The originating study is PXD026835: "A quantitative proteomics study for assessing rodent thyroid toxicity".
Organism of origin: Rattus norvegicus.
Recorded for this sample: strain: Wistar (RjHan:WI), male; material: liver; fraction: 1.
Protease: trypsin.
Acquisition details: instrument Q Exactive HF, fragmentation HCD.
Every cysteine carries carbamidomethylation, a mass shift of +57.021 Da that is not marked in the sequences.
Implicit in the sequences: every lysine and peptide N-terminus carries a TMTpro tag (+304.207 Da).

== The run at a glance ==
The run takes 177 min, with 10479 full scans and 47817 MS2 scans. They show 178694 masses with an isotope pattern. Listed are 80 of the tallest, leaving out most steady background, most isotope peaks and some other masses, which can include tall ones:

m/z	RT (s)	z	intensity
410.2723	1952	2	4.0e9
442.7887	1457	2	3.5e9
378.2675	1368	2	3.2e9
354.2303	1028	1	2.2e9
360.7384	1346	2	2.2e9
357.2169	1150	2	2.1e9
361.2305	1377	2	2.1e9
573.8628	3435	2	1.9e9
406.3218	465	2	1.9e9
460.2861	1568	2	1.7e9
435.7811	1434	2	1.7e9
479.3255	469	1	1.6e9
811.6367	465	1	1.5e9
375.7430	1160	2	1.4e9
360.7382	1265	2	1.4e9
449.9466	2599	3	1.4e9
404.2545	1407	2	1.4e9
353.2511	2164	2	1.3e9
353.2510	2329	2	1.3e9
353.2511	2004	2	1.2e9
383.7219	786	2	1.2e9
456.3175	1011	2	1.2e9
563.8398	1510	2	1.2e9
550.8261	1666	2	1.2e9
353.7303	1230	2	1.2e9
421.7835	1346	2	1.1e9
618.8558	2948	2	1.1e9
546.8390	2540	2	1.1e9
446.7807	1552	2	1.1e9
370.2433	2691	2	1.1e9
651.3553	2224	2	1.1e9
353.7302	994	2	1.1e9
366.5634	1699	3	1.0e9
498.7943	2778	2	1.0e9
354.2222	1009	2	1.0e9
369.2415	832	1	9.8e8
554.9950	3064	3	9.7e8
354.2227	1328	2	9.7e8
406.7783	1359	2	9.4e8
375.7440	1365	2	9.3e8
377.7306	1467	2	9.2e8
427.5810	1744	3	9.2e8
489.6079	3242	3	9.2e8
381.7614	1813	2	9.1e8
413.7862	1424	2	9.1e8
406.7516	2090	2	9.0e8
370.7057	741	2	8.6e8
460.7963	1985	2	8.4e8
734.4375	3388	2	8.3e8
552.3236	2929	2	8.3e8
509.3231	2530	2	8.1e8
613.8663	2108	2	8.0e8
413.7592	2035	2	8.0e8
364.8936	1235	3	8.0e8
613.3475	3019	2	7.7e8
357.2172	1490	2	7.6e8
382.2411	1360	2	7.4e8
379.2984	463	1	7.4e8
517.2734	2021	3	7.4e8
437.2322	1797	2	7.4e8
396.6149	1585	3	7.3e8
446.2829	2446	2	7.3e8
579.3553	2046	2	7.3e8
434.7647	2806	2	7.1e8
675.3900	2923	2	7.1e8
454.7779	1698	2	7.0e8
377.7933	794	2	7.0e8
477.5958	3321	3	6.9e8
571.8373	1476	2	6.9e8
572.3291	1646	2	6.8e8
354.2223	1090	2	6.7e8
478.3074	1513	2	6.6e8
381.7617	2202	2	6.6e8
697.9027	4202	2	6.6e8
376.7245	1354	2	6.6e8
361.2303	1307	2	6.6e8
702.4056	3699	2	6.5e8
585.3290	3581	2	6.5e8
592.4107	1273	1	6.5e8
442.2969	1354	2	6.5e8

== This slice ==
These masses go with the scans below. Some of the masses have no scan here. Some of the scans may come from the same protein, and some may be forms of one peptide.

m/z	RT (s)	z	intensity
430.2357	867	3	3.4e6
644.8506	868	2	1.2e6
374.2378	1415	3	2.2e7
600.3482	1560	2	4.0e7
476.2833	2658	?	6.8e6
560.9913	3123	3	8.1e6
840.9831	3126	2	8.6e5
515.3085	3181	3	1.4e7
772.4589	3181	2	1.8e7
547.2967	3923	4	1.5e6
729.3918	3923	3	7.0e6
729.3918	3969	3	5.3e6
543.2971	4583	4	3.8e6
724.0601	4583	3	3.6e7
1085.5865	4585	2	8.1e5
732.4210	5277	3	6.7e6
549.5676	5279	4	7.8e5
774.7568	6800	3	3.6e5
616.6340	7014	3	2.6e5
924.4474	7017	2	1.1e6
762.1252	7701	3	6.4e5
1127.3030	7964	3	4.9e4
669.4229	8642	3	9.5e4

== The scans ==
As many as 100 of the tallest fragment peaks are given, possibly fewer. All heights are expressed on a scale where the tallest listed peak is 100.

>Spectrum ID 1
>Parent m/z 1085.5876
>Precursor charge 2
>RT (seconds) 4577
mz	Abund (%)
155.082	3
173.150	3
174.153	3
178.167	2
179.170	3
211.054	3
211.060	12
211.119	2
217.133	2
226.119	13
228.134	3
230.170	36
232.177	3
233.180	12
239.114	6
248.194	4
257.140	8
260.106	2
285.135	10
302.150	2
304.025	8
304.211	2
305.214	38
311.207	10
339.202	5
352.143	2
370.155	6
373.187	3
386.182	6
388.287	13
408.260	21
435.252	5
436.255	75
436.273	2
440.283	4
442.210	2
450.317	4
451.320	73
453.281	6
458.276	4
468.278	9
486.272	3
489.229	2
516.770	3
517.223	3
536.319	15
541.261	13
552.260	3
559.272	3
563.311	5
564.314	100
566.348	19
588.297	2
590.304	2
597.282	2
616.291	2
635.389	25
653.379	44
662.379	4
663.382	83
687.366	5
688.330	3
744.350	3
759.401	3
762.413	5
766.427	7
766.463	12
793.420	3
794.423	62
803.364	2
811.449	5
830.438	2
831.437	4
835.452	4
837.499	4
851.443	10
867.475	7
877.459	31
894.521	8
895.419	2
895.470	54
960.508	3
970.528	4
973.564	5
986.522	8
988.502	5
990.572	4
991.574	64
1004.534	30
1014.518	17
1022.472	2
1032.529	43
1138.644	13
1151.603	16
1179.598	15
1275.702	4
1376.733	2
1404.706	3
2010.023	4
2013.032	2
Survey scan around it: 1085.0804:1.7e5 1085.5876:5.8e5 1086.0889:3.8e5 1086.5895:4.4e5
Matches:
* MQVMTHFPGAISDK (near certain, 99%)
Protein: D-beta-hydroxybutyrate dehydrogenase, mitochondrial (Bdh1, P29147)
Identified fragments:
451.320 y1
566.348 y2
653.379 y3
766.463 y4
837.499 y5
894.521 y6
991.574 y7
1138.644 y8
1275.702 y9
436.255 b1
564.314 b2
663.382 b3
794.423 b4
895.470 b5
1032.529 b6
1179.598 b7
590.304 b7++
1404.706 b10
759.401 b11++
973.564 y7-H2O
877.459 b5-H2O
1014.518 b6-H2O
408.260 a1
536.319 a2
635.389 a3
766.427 a4
867.475 a5
1004.534 a6
1151.603 a7
155.082 int PG
211.119 int TH-CO
226.119 int PGA
228.134 int QV
239.114 int TH
257.140 int HF-CO
285.135 int HF
302.150 int FPG
339.202 int PGAI
352.143 int MTH-H2O
370.155 int MTH
373.187 int FPGA
386.182 int THF
517.223 int MTHF
541.261 int PGAISD
305.214 cleaved tag

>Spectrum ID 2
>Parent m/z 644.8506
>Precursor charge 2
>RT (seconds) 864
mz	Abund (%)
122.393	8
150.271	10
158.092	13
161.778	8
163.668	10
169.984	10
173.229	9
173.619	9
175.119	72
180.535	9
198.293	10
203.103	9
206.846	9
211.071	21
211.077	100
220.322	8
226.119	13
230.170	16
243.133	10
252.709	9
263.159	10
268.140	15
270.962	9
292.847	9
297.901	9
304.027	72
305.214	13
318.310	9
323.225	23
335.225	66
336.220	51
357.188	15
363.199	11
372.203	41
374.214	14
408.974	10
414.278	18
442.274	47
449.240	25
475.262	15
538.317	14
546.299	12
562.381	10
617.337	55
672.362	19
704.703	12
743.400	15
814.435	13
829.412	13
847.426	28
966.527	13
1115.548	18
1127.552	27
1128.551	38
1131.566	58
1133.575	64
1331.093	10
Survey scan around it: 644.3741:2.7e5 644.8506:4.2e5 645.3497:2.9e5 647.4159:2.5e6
Matches:
* HTEAATAQR (near certain, 99%)
Protein: Heterogeneous nuclear ribonucleoprotein D0 (Hnrnpd, Q9JJ54)
Identified fragments:
175.119 y1
374.214 y3
475.262 y4
546.299 y5
617.337 y6
847.426 y8
442.274 b1
672.362 b3
743.400 b4
372.203 b4++
814.435 b5
158.092 y1-NH3
357.188 y3-NH3
829.412 y8-H2O
363.199 b4-H2O++
449.240 b6-H2O++
414.278 a1
305.214 cleaved tag

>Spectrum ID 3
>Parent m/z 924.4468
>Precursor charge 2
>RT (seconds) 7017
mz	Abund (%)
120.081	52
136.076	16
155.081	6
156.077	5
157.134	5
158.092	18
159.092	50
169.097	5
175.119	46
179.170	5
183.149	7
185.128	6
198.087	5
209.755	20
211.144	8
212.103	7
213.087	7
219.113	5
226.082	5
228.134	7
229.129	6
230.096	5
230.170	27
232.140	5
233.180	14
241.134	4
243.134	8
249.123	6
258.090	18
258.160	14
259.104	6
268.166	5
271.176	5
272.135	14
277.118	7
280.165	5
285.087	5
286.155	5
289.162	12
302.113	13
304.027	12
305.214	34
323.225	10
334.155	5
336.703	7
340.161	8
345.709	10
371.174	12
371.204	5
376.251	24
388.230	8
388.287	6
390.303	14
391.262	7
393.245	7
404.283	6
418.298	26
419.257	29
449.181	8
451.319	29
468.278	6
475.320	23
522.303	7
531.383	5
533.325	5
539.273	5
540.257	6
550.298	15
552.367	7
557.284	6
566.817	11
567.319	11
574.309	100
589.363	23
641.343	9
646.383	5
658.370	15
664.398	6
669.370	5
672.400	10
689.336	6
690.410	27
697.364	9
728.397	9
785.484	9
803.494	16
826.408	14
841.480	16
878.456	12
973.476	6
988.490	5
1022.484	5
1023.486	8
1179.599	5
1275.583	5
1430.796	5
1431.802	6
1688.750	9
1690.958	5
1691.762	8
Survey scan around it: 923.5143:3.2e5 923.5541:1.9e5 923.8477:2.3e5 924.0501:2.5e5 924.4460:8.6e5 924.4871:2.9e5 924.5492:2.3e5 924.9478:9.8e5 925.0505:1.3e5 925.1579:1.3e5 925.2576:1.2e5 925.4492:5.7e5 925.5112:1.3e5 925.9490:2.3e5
Matches:
* NMFEFWDWVGGR (near certain, 99%)
Protein: Glucose-6-phosphate isomerase (Gpi, Q6P6V0)
Identified fragments:
175.119 y1
232.140 y2
289.162 y3
388.230 y4
574.309 y5
689.336 y6
1022.484 y8
419.257 b1
550.298 b2
697.364 b3
826.408 b4
973.476 b5
158.092 y1-NH3
272.135 y3-NH3
371.204 y4-NH3
557.284 y5-NH3
391.262 a1
522.303 a2
669.370 a3
449.181 int FWD
120.081 Imm-F
159.092 Imm-W
305.214 cleaved tag

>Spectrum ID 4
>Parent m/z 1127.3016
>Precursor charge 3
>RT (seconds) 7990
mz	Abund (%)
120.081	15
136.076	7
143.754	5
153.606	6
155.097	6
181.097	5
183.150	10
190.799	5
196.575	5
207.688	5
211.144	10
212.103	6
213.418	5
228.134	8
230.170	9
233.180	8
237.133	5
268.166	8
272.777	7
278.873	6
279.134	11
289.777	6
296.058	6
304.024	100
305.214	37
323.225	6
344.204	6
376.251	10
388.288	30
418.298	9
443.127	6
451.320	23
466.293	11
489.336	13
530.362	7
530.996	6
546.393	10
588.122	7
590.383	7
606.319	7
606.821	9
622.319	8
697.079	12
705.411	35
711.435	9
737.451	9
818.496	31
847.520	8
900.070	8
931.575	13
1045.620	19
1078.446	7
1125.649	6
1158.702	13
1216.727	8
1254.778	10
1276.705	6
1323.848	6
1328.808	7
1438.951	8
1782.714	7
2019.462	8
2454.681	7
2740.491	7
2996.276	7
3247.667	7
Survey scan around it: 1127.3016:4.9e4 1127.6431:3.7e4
Matches:
* AITDIINIGIGGSDLGPLMVTEALKPY (very likely, 90%)
Protein: Glucose-6-phosphate isomerase (Gpi, Q6P6V0)
Identified fragments:
279.134 y2
711.435 y3
1125.649 y7
376.251 b1
489.336 b2
590.383 b3
705.411 b4
818.496 b5
931.575 b6
1045.620 b7
1158.702 b8
1328.808 b10
228.134 int GIG
268.166 int LGP
136.076 Imm-Y
305.214 cleaved tag

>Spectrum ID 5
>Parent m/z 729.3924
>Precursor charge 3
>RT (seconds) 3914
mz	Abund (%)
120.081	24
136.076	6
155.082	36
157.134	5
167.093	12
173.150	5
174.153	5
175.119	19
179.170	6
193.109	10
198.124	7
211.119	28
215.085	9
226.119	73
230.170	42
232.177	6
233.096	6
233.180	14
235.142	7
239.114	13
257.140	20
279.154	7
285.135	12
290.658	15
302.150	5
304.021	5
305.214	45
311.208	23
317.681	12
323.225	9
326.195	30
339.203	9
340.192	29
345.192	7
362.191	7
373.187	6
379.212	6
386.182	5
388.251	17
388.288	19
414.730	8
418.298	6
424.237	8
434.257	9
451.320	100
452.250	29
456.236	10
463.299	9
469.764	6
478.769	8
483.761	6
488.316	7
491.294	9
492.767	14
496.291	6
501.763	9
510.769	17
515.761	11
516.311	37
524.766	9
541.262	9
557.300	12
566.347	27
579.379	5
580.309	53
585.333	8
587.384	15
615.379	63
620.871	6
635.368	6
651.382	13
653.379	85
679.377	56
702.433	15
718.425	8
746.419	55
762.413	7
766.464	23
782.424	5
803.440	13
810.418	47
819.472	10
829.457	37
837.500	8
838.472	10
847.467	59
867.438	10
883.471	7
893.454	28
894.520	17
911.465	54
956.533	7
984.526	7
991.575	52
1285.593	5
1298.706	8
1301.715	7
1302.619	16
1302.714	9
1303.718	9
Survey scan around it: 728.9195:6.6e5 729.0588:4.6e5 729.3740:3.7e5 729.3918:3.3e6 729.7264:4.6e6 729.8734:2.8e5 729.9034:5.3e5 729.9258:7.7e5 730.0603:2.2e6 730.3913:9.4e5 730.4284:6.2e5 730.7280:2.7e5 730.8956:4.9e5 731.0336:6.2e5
Against scan 1, the neutral mass is about 15.99 Da heavier. Shared peaks include that scan's y1, y2, y3, y4, y5, y6 and y7. Shifted by that mass: scan 1's b1 to 452.250, b2 to 580.309, b3 to 679.377, b4 to 810.418, b5 to 911.465.
Matches:
* M[Oxidation]QVMTHFPGAISDK (near certain, 99%)
Protein: D-beta-hydroxybutyrate dehydrogenase, mitochondrial (Bdh1, P29147)
Identified fragments:
451.320 y1
566.347 y2
653.379 y3
766.464 y4
837.500 y5
894.520 y6
991.575 y7
496.291 y7++
452.250 b1
580.309 b2
679.377 b3
810.418 b4
911.465 b5
524.766 b6++
635.368 y3-H2O
516.311 b2-CH4SO
615.379 b3-CH4SO
746.419 b4-CH4SO
847.467 b5-CH4SO
893.454 b5-H2O
984.526 b6-CH4SO
515.761 b6-H2O++
651.382 a3
782.424 a4
883.471 a5
226.119 int PGA
302.150 int FPG
339.203 int PGAI
373.187 int FPGA
386.182 int THF
541.262 int PGAISD
120.081 Imm-F
305.214 cleaved tag

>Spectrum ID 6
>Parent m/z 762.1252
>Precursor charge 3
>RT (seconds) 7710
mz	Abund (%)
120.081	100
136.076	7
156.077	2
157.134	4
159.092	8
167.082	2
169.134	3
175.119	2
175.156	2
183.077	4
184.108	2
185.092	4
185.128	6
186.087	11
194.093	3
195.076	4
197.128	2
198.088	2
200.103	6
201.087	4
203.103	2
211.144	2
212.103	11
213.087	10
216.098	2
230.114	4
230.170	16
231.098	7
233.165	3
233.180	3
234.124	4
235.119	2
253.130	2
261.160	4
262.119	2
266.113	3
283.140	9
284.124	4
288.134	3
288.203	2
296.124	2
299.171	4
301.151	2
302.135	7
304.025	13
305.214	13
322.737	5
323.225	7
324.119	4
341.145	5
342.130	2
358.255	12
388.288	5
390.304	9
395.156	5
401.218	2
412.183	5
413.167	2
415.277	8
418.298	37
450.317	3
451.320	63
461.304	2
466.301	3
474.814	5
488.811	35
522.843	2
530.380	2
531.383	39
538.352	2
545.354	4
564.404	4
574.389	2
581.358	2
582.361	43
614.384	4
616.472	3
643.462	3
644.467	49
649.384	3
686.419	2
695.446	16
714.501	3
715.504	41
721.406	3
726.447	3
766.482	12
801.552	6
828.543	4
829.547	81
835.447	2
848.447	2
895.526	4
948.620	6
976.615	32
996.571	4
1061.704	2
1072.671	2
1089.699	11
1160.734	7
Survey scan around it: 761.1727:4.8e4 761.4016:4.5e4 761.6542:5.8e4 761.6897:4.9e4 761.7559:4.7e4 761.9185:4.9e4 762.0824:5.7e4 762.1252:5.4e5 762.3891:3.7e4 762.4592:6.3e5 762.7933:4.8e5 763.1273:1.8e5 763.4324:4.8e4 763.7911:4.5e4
Matches:
* ILLANFLAQTEALMK (near certain, 99%)
Protein: Glucose-6-phosphate isomerase (Gpi, Q6P6V0)
Identified fragments:
451.320 y1
582.361 y2
695.446 y3
766.482 y4
895.526 y5
996.571 y6
418.298 b1
531.383 b2
644.467 b3
715.504 b4
829.547 b5
976.615 b6
1089.699 b7
1160.734 b8
1072.671 b7-NH3
390.304 a1
616.472 a3
801.552 a5
948.620 a6
1061.704 a7
157.134 int LA-CO
183.077 int EA-H2O
185.128 int LA
186.087 int AN
200.103 int AQ
201.087 int EA
203.103 int TE-CO
212.103 int QT-H2O
213.087 int TE-H2O
230.114 int QT
231.098 int TE
233.165 int FL-CO
234.124 int NF-CO
261.160 int FL
262.119 int NF
283.140 int AQT-H2O
284.124 int TEA-H2O
299.171 int LAN
301.151 int AQT
302.135 int TEA
120.081 Imm-F
305.214 cleaved tag

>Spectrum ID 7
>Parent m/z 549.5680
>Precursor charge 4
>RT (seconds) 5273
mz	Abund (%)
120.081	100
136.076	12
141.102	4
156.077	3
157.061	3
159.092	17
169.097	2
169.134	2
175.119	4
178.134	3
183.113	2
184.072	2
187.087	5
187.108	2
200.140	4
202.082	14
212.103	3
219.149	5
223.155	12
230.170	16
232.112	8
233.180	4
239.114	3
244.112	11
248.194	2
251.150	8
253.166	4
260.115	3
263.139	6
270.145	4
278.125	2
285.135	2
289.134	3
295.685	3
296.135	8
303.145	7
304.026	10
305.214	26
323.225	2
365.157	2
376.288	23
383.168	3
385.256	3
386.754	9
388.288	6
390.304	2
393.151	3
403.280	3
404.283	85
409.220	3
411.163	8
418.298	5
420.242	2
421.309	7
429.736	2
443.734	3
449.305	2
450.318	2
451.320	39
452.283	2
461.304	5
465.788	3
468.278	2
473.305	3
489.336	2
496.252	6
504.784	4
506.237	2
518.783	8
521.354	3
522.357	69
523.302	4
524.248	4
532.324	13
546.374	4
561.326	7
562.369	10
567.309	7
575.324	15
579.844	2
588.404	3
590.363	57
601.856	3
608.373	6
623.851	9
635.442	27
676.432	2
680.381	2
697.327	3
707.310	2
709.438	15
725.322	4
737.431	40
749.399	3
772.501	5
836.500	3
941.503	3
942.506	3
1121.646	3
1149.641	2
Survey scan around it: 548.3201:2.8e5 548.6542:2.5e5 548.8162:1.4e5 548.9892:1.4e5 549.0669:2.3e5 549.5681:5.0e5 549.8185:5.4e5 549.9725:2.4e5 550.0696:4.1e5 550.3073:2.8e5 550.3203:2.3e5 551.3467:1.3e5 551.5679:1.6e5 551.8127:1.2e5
Matches:
* VWFVSNIDGTHIAK (near certain, 99%)
Protein: Glucose-6-phosphate isomerase (Gpi, Q6P6V0)
Identified fragments:
451.320 y1
522.357 y2
635.442 y3
772.501 y4
386.754 y4++
465.788 y6++
523.302 y7++
579.844 y8++
680.381 y10++
404.283 b1
590.363 b2
737.431 b3
836.500 b4
253.166 y2-NH3++
376.288 a1
562.369 a2
709.438 a3
169.097 int VS-H2O
184.072 int SN-H2O
187.108 int VS
202.082 int SN
223.155 int HI-CO
239.114 int TH
251.150 int HI
278.125 int GTH-H2O
296.135 int GTH
409.220 int GTHI
411.163 int DGTH
120.081 Imm-F
159.092 Imm-W
305.214 cleaved tag

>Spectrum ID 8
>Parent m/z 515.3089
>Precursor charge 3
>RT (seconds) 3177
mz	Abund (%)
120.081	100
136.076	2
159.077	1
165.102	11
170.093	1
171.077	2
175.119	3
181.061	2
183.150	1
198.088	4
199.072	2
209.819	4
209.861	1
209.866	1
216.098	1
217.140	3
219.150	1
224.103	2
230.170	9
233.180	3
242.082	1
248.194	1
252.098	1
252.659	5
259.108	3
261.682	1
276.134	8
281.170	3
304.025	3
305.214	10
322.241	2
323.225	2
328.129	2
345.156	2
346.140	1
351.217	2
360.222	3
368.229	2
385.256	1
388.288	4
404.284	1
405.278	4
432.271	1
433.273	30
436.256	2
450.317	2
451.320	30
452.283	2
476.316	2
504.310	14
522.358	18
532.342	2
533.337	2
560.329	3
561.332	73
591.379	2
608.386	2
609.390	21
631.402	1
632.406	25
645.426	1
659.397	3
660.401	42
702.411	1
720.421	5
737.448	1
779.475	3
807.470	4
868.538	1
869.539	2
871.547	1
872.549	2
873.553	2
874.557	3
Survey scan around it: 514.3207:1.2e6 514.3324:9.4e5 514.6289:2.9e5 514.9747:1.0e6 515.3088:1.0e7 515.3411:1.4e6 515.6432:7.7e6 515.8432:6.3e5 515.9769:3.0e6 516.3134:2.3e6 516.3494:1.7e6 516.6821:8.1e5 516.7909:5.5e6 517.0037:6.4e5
Matches:
* QAGVFQSAK (near certain, 99%)
Protein: Cytochrome c oxidase subunit 6C-2 (Cox6c2, P11951)
Identified fragments:
451.320 y1
522.358 y2
261.682 y2++
609.390 y3
737.448 y4
433.273 b1
504.310 b2
561.332 b3
660.401 b4
807.470 b5
591.379 y3-H2O
720.421 y4-NH3
360.222 y4-H2O++
405.278 a1
476.316 a2
533.337 a3
632.406 a4
779.475 a5
159.077 int SA
198.088 int QS-H2O
216.098 int QS
276.134 int FQ
120.081 Imm-F
305.214 cleaved tag

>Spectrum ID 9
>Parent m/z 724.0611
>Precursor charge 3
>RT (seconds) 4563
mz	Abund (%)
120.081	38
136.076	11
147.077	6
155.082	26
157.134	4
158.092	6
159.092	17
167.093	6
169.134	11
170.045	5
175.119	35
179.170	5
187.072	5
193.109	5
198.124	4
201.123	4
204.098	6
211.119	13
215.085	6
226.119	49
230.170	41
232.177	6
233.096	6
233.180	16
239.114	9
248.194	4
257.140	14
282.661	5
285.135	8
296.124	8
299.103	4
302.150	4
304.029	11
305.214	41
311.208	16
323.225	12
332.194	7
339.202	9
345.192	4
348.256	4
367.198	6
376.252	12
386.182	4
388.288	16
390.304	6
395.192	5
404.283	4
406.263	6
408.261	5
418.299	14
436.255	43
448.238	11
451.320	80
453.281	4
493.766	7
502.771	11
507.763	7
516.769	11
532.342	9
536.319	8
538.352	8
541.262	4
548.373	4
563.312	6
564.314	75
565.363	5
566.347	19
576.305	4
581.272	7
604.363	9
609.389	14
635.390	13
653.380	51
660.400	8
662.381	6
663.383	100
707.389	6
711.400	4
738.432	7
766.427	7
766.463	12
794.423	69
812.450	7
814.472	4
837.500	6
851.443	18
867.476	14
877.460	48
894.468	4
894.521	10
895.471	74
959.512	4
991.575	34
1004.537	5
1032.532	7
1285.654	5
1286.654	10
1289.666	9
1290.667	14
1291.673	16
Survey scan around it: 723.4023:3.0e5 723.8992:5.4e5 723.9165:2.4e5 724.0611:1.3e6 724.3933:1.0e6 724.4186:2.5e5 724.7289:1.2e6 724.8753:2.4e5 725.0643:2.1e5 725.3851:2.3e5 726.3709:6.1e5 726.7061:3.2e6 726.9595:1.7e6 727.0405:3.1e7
Same neutral mass as scan 1, in a different charge state and at about the same time. Shared peaks include scan 1's b6, y1, y2, y3, y4, y5, y6 and y7.
Matches:
* MQVMTHFPGAISDK (near certain, 99%)
Protein: D-beta-hydroxybutyrate dehydrogenase, mitochondrial (Bdh1, P29147)
Identified fragments:
451.320 y1
566.347 y2
653.380 y3
766.463 y4
837.500 y5
894.521 y6
991.575 y7
436.255 b1
564.314 b2
663.383 b3
794.423 b4
895.471 b5
1032.532 b6
516.769 b6++
877.460 b5-H2O
507.763 b6-H2O++
408.261 a1
536.319 a2
635.390 a3
766.427 a4
867.476 a5
1004.537 a6
155.082 int PG
201.123 int IS
211.119 int TH-CO
215.085 int MT-H2O
226.119 int PGA
233.096 int MT
239.114 int TH
257.140 int HF-CO
285.135 int HF
302.150 int FPG
339.202 int PGAI
386.182 int THF
541.262 int PGAISD
120.081 Imm-F
305.214 cleaved tag

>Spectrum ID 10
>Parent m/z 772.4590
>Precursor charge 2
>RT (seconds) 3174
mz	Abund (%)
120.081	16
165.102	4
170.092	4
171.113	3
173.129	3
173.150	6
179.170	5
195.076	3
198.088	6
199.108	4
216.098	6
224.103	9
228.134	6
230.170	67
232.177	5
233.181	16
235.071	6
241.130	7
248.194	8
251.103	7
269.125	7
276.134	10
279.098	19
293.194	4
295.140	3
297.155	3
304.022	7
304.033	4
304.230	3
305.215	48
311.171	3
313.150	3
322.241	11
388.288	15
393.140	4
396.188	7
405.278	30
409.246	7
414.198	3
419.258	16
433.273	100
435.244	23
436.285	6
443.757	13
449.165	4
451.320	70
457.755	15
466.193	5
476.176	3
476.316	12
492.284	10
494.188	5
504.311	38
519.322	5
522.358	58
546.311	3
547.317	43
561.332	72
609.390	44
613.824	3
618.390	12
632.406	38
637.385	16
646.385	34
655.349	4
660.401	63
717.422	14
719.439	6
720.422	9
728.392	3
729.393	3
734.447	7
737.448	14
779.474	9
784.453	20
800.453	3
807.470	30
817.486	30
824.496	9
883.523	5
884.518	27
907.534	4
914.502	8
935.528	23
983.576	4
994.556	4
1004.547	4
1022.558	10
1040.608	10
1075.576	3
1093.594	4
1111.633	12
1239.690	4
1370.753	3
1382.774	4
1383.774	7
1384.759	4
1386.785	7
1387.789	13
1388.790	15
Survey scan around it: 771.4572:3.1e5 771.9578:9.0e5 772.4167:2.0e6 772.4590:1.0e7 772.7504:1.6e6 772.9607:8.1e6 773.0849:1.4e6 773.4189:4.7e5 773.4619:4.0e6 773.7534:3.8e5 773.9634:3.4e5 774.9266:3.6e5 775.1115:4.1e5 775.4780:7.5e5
Same neutral mass as scan 8, at another charge and at about the same time. Shared peaks include scan 8's b2, b3, b4, b5, y1, y2, y3 and y4.
Matches:
* QAGVFQSAK (near certain, 99%)
Protein: Cytochrome c oxidase subunit 6C-2 (Cox6c2, P11951)
Identified fragments:
451.320 y1
522.358 y2
609.390 y3
737.448 y4
884.518 y5
1040.608 y7
433.273 b1
504.311 b2
561.332 b3
660.401 b4
807.470 b5
935.528 b6
1022.558 b7
1093.594 b8
719.439 y4-H2O
720.422 y4-NH3
547.317 y8-H2O++
1004.547 b7-H2O
405.278 a1
476.316 a2
632.406 a4
779.474 a5
907.534 a6
198.088 int QS-H2O
216.098 int QS
228.134 int AGV
276.134 int FQ
120.081 Imm-F
305.215 cleaved tag

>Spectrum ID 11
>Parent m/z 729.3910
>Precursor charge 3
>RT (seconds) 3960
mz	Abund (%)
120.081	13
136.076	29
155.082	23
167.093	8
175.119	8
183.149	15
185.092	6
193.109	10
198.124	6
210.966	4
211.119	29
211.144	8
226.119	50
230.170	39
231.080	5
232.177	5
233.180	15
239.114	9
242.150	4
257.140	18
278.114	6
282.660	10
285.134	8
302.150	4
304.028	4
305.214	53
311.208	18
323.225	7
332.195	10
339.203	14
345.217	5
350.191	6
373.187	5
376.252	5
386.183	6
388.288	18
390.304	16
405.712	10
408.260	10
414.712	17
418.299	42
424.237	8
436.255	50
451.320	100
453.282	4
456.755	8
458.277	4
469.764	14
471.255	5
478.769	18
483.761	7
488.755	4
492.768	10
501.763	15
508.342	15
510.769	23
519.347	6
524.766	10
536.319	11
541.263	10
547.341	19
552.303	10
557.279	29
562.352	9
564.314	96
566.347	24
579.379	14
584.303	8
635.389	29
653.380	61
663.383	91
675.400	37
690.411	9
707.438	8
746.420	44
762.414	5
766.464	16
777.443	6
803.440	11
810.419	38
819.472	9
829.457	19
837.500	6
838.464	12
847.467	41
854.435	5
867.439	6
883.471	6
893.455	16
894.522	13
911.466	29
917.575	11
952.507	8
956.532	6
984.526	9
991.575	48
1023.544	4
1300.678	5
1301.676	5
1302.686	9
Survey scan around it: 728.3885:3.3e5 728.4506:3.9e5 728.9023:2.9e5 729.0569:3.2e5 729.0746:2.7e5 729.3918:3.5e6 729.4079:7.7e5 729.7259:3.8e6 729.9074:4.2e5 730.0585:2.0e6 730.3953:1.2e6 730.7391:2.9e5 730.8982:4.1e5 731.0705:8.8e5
Same precursor as scan 5. A modification may sit on another residue here, which would move the fragments between the two sites. Shared peaks include scan 5's b6++, y1, y2, y3, y4, y5, y6 and y7.
Matches:
* MQVM[Oxidation]THFPGAISDK (near certain, 99%)
Protein: D-beta-hydroxybutyrate dehydrogenase, mitochondrial (Bdh1, P29147)
Identified fragments:
451.320 y1
566.347 y2
653.380 y3
766.464 y4
837.500 y5
894.522 y6
991.575 y7
436.255 b1
564.314 b2
663.383 b3
810.419 b4
911.466 b5
524.766 b6++
867.439 y13-NH3++
746.420 b4-CH4SO
847.467 b5-CH4SO
893.455 b5-H2O
984.526 b6-CH4SO
408.260 a1
536.319 a2
635.389 a3
883.471 a5
226.119 int PGA
242.150 int GAI
302.150 int FPG
339.203 int PGAI
373.187 int FPGA
386.183 int THF
541.263 int PGAISD
120.081 Imm-F
305.214 cleaved tag

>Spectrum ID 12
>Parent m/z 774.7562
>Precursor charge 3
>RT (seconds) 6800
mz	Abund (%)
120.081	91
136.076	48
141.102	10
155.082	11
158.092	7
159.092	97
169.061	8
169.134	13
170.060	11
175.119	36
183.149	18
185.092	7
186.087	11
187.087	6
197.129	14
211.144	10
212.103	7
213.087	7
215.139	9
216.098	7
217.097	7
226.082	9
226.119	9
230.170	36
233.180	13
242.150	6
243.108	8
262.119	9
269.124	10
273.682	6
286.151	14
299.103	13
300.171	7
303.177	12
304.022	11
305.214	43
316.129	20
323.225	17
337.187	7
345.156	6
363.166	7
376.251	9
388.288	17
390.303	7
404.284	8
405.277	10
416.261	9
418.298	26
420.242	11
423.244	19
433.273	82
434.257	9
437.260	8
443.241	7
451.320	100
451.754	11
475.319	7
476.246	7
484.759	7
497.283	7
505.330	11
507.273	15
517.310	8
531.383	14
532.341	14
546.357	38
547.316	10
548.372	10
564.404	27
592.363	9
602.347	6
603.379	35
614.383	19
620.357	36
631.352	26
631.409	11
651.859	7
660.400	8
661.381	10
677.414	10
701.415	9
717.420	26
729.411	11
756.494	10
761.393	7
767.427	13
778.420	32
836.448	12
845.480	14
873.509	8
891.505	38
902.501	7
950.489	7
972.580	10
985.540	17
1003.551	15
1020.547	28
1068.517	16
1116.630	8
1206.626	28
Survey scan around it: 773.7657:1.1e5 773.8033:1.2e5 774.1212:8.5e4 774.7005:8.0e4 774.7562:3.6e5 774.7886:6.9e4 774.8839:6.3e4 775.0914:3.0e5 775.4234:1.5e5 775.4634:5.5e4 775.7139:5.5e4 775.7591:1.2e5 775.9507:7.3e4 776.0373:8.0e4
Matches:
* QLGNQGTLWELFNTLQR (near certain, 99%)
Protein: Mitochondrial antiviral-signaling protein (Mavs, Q66HG9)
Identified fragments:
175.119 y1
303.177 y2
416.261 y3
517.310 y4
631.352 y5
778.420 y6
891.505 y7
1020.547 y8
1206.626 y9
433.273 b1
546.357 b2
603.379 b3
717.420 b4
845.480 b5
902.501 b6
1003.551 b7
1116.630 b8
158.092 y1-NH3
286.151 y2-NH3
761.393 y6-NH3
985.540 b7-H2O
405.277 a1
186.087 int QG
197.129 int TL-H2O
215.139 int TL
216.098 int NT
242.150 int LQ
243.108 int NQ
262.119 int FN
300.171 int LW
316.129 int WE
345.156 int FNT-H2O
363.166 int FNT
476.246 int LFNT
120.081 Imm-F
159.092 Imm-W
305.214 cleaved tag

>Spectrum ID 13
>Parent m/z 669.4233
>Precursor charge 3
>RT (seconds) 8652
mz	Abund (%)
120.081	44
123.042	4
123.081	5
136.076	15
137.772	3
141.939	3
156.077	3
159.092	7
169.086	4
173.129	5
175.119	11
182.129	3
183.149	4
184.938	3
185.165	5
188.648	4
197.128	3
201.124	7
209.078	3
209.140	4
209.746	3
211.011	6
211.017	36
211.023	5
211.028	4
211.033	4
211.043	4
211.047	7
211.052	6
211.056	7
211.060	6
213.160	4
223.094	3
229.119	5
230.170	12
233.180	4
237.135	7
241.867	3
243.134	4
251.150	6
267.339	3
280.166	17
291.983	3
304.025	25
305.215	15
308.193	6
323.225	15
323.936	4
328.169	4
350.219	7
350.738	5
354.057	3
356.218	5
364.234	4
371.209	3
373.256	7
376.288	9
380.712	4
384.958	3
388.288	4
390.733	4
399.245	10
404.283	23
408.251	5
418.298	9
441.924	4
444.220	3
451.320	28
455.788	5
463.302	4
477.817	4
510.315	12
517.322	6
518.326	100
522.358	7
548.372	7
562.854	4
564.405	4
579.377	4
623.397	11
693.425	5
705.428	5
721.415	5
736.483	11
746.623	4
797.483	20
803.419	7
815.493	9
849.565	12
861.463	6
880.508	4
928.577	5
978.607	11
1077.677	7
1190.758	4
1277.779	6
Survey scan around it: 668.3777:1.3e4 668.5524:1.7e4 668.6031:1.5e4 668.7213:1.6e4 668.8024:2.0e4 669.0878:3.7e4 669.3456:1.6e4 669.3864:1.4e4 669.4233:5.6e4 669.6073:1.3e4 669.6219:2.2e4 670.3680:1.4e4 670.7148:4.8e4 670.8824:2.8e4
Matches: unassigned

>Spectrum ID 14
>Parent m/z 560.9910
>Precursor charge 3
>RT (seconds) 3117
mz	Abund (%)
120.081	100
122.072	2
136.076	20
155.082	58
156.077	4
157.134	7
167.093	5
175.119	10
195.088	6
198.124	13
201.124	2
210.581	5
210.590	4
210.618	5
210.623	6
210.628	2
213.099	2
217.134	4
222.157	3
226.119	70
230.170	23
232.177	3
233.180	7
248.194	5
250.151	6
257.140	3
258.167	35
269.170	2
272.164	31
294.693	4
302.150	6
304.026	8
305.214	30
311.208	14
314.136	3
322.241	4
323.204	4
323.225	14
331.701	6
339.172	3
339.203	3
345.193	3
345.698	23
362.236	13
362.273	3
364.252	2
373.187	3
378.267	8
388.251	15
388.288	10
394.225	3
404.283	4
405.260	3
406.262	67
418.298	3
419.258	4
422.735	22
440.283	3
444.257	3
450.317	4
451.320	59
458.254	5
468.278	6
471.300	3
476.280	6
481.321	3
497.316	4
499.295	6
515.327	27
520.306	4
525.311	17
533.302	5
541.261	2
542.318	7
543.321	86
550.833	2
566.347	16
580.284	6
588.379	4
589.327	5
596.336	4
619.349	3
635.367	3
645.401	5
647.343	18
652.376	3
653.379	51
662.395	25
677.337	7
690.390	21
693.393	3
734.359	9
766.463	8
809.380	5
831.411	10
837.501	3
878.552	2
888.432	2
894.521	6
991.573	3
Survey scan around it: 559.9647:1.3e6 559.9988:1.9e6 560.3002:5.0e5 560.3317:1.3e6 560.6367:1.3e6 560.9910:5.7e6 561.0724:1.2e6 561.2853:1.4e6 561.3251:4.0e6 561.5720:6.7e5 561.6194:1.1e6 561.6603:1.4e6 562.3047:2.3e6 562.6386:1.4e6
Compared with scan 1, the neutral mass is about 489.21 Da lighter. Shared peaks include that scan's y1, y2, y3, y4, y5, y6 and y7. Moved by the same mass, divided by the ion's charge: scan 1's b5 to 406.262 (b1 here), b6 to 543.321 (b2 here), b7 to 690.390 (b3 here), b7++ to 345.698 (b3++ here).
Matches:
* THFPGAISDK (near certain, 99%)
Protein: D-beta-hydroxybutyrate dehydrogenase, mitochondrial (Bdh1, P29147)
Identified fragments:
451.320 y1
566.347 y2
653.379 y3
766.463 y4
837.501 y5
419.258 y5++
894.521 y6
991.573 y7
406.262 b1
543.321 b2
272.164 b2++
690.390 b3
345.698 b3++
394.225 b4++
422.735 b5++
458.254 b6++
635.367 y3-H2O
525.311 b2-H2O
378.267 a1
515.327 a2
662.395 a3
155.082 int PG
201.124 int IS
226.119 int PGA
302.150 int FPG
339.203 int PGAI
373.187 int FPGA
541.261 int PGAISD
120.081 Imm-F
305.214 cleaved tag

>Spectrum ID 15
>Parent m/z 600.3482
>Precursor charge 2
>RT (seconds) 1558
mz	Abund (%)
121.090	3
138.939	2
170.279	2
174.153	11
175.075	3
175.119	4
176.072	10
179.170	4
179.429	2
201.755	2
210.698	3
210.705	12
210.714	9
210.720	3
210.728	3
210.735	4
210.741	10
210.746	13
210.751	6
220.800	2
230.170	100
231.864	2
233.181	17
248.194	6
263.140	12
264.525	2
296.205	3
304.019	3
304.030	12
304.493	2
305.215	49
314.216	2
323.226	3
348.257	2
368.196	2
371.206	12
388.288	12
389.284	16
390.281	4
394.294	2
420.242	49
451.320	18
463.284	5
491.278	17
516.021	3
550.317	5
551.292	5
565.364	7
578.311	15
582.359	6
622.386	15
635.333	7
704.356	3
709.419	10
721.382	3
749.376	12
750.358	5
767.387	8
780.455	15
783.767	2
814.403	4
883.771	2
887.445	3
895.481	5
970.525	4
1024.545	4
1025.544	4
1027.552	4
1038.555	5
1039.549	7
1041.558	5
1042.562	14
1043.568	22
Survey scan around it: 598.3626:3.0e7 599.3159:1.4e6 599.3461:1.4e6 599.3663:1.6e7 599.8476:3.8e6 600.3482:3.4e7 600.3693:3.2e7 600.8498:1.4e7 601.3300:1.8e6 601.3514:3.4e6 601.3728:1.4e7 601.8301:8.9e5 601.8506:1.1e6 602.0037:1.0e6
Matches:
* EGSGGGK (very likely, 85%)
Protein: RCG25235 (rCG_25235, A6I3Q9)
Identified fragments:
451.320 y1
565.364 y3
622.386 y4
709.419 y5
491.278 b2
578.311 b3
635.333 b4
749.376 b6
463.284 a2
550.317 a3
721.382 a6
305.215 cleaved tag

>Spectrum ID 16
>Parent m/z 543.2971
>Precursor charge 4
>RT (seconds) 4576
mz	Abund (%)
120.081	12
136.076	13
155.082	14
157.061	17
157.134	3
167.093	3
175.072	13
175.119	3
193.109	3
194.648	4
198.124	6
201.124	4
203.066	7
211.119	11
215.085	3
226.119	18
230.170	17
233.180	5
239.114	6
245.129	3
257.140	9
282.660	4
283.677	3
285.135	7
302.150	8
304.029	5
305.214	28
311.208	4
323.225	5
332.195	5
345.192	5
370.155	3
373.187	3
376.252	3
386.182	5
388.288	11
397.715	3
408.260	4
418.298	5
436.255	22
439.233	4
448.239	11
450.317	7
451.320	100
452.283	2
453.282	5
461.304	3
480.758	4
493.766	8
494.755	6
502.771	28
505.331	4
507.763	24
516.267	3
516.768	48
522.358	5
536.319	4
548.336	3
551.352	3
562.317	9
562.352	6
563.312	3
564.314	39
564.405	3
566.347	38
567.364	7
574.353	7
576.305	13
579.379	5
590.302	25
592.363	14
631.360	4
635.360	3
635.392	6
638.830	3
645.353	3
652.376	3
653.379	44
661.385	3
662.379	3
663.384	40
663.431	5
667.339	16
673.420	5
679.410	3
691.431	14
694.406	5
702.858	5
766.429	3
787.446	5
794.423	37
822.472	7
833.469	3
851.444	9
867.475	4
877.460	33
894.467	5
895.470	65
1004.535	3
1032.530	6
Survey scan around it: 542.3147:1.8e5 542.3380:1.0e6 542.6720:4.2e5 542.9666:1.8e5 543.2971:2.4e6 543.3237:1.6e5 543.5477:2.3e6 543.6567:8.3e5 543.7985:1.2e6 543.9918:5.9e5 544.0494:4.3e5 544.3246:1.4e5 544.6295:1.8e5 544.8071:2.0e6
The same neutral mass as scan 1, in a different charge state and at about the same time. The peaks in common include scan 1's b3, b4, b5, b6, b7++, y1, y2 and y3.
Matches:
* MQVMTHFPGAISDK (near certain, 99%)
Protein: D-beta-hydroxybutyrate dehydrogenase, mitochondrial (Bdh1, P29147)
Identified fragments:
451.320 y1
566.347 y2
283.677 y2++
653.379 y3
436.255 b1
564.314 b2
663.384 b3
794.423 b4
895.470 b5
1032.530 b6
516.768 b6++
590.302 b7++
638.830 b8++
667.339 b9++
702.858 b10++
548.336 y2-H2O
877.460 b5-H2O
507.763 b6-H2O++
408.260 a1
536.319 a2
635.392 a3
766.429 a4
867.475 a5
1004.535 a6
155.082 int PG
175.072 int SD-CO
201.124 int IS
203.066 int SD
211.119 int TH-CO
226.119 int PGA
239.114 int TH
245.129 int FP
257.140 int HF-CO
285.135 int HF
302.150 int FPG
370.155 int MTH
373.187 int FPGA
386.182 int THF
120.081 Imm-F
305.214 cleaved tag

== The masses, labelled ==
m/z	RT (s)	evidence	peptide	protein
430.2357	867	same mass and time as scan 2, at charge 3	HTEAATAQR	Hnrnpd
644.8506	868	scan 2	HTEAATAQR	Hnrnpd
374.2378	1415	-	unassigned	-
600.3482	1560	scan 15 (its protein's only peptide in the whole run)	EGSGGGK	RCG25235 (A6I3Q9) (rests on one peptide)
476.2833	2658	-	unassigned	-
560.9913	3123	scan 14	THFPGAISDK	Bdh1
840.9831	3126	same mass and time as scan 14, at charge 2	THFPGAISDK	Bdh1
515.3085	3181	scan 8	QAGVFQSAK	Cox6c2
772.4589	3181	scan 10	QAGVFQSAK	Cox6c2
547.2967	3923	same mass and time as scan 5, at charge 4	M[Oxidation]QVMTHFPGAISDK	Bdh1
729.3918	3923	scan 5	M[Oxidation]QVMTHFPGAISDK	Bdh1
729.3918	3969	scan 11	MQVM[Oxidation]THFPGAISDK	Bdh1
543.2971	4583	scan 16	MQVMTHFPGAISDK	Bdh1
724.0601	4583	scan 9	MQVMTHFPGAISDK	Bdh1
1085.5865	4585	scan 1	MQVMTHFPGAISDK	Bdh1
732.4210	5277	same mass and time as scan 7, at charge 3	VWFVSNIDGTHIAK	Gpi
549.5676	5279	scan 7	VWFVSNIDGTHIAK	Gpi
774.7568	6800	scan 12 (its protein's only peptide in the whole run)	QLGNQGTLWELFNTLQR	Mavs (rests on one peptide)
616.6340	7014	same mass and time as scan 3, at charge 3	NMFEFWDWVGGR	Gpi
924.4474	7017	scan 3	NMFEFWDWVGGR	Gpi
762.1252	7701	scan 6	ILLANFLAQTEALMK	Gpi
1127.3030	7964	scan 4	AITDIINIGIGGSDLGPLMVTEALKPY	Gpi
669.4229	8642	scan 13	unassigned	-

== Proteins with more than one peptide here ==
- Scans 1, 5, 9, 11, 14 and 16: 2 peptides of D-beta-hydroxybutyrate dehydrogenase, mitochondrial (Bdh1, P29147). These scans cover residues 326-339 of its 343 residues.
- Scans 3, 4, 6 and 7: 4 peptides of Glucose-6-phosphate isomerase (Gpi, Q6P6V0). These scans cover residues 148-174, 181-194, 262-273 and 424-438 of its 558 residues.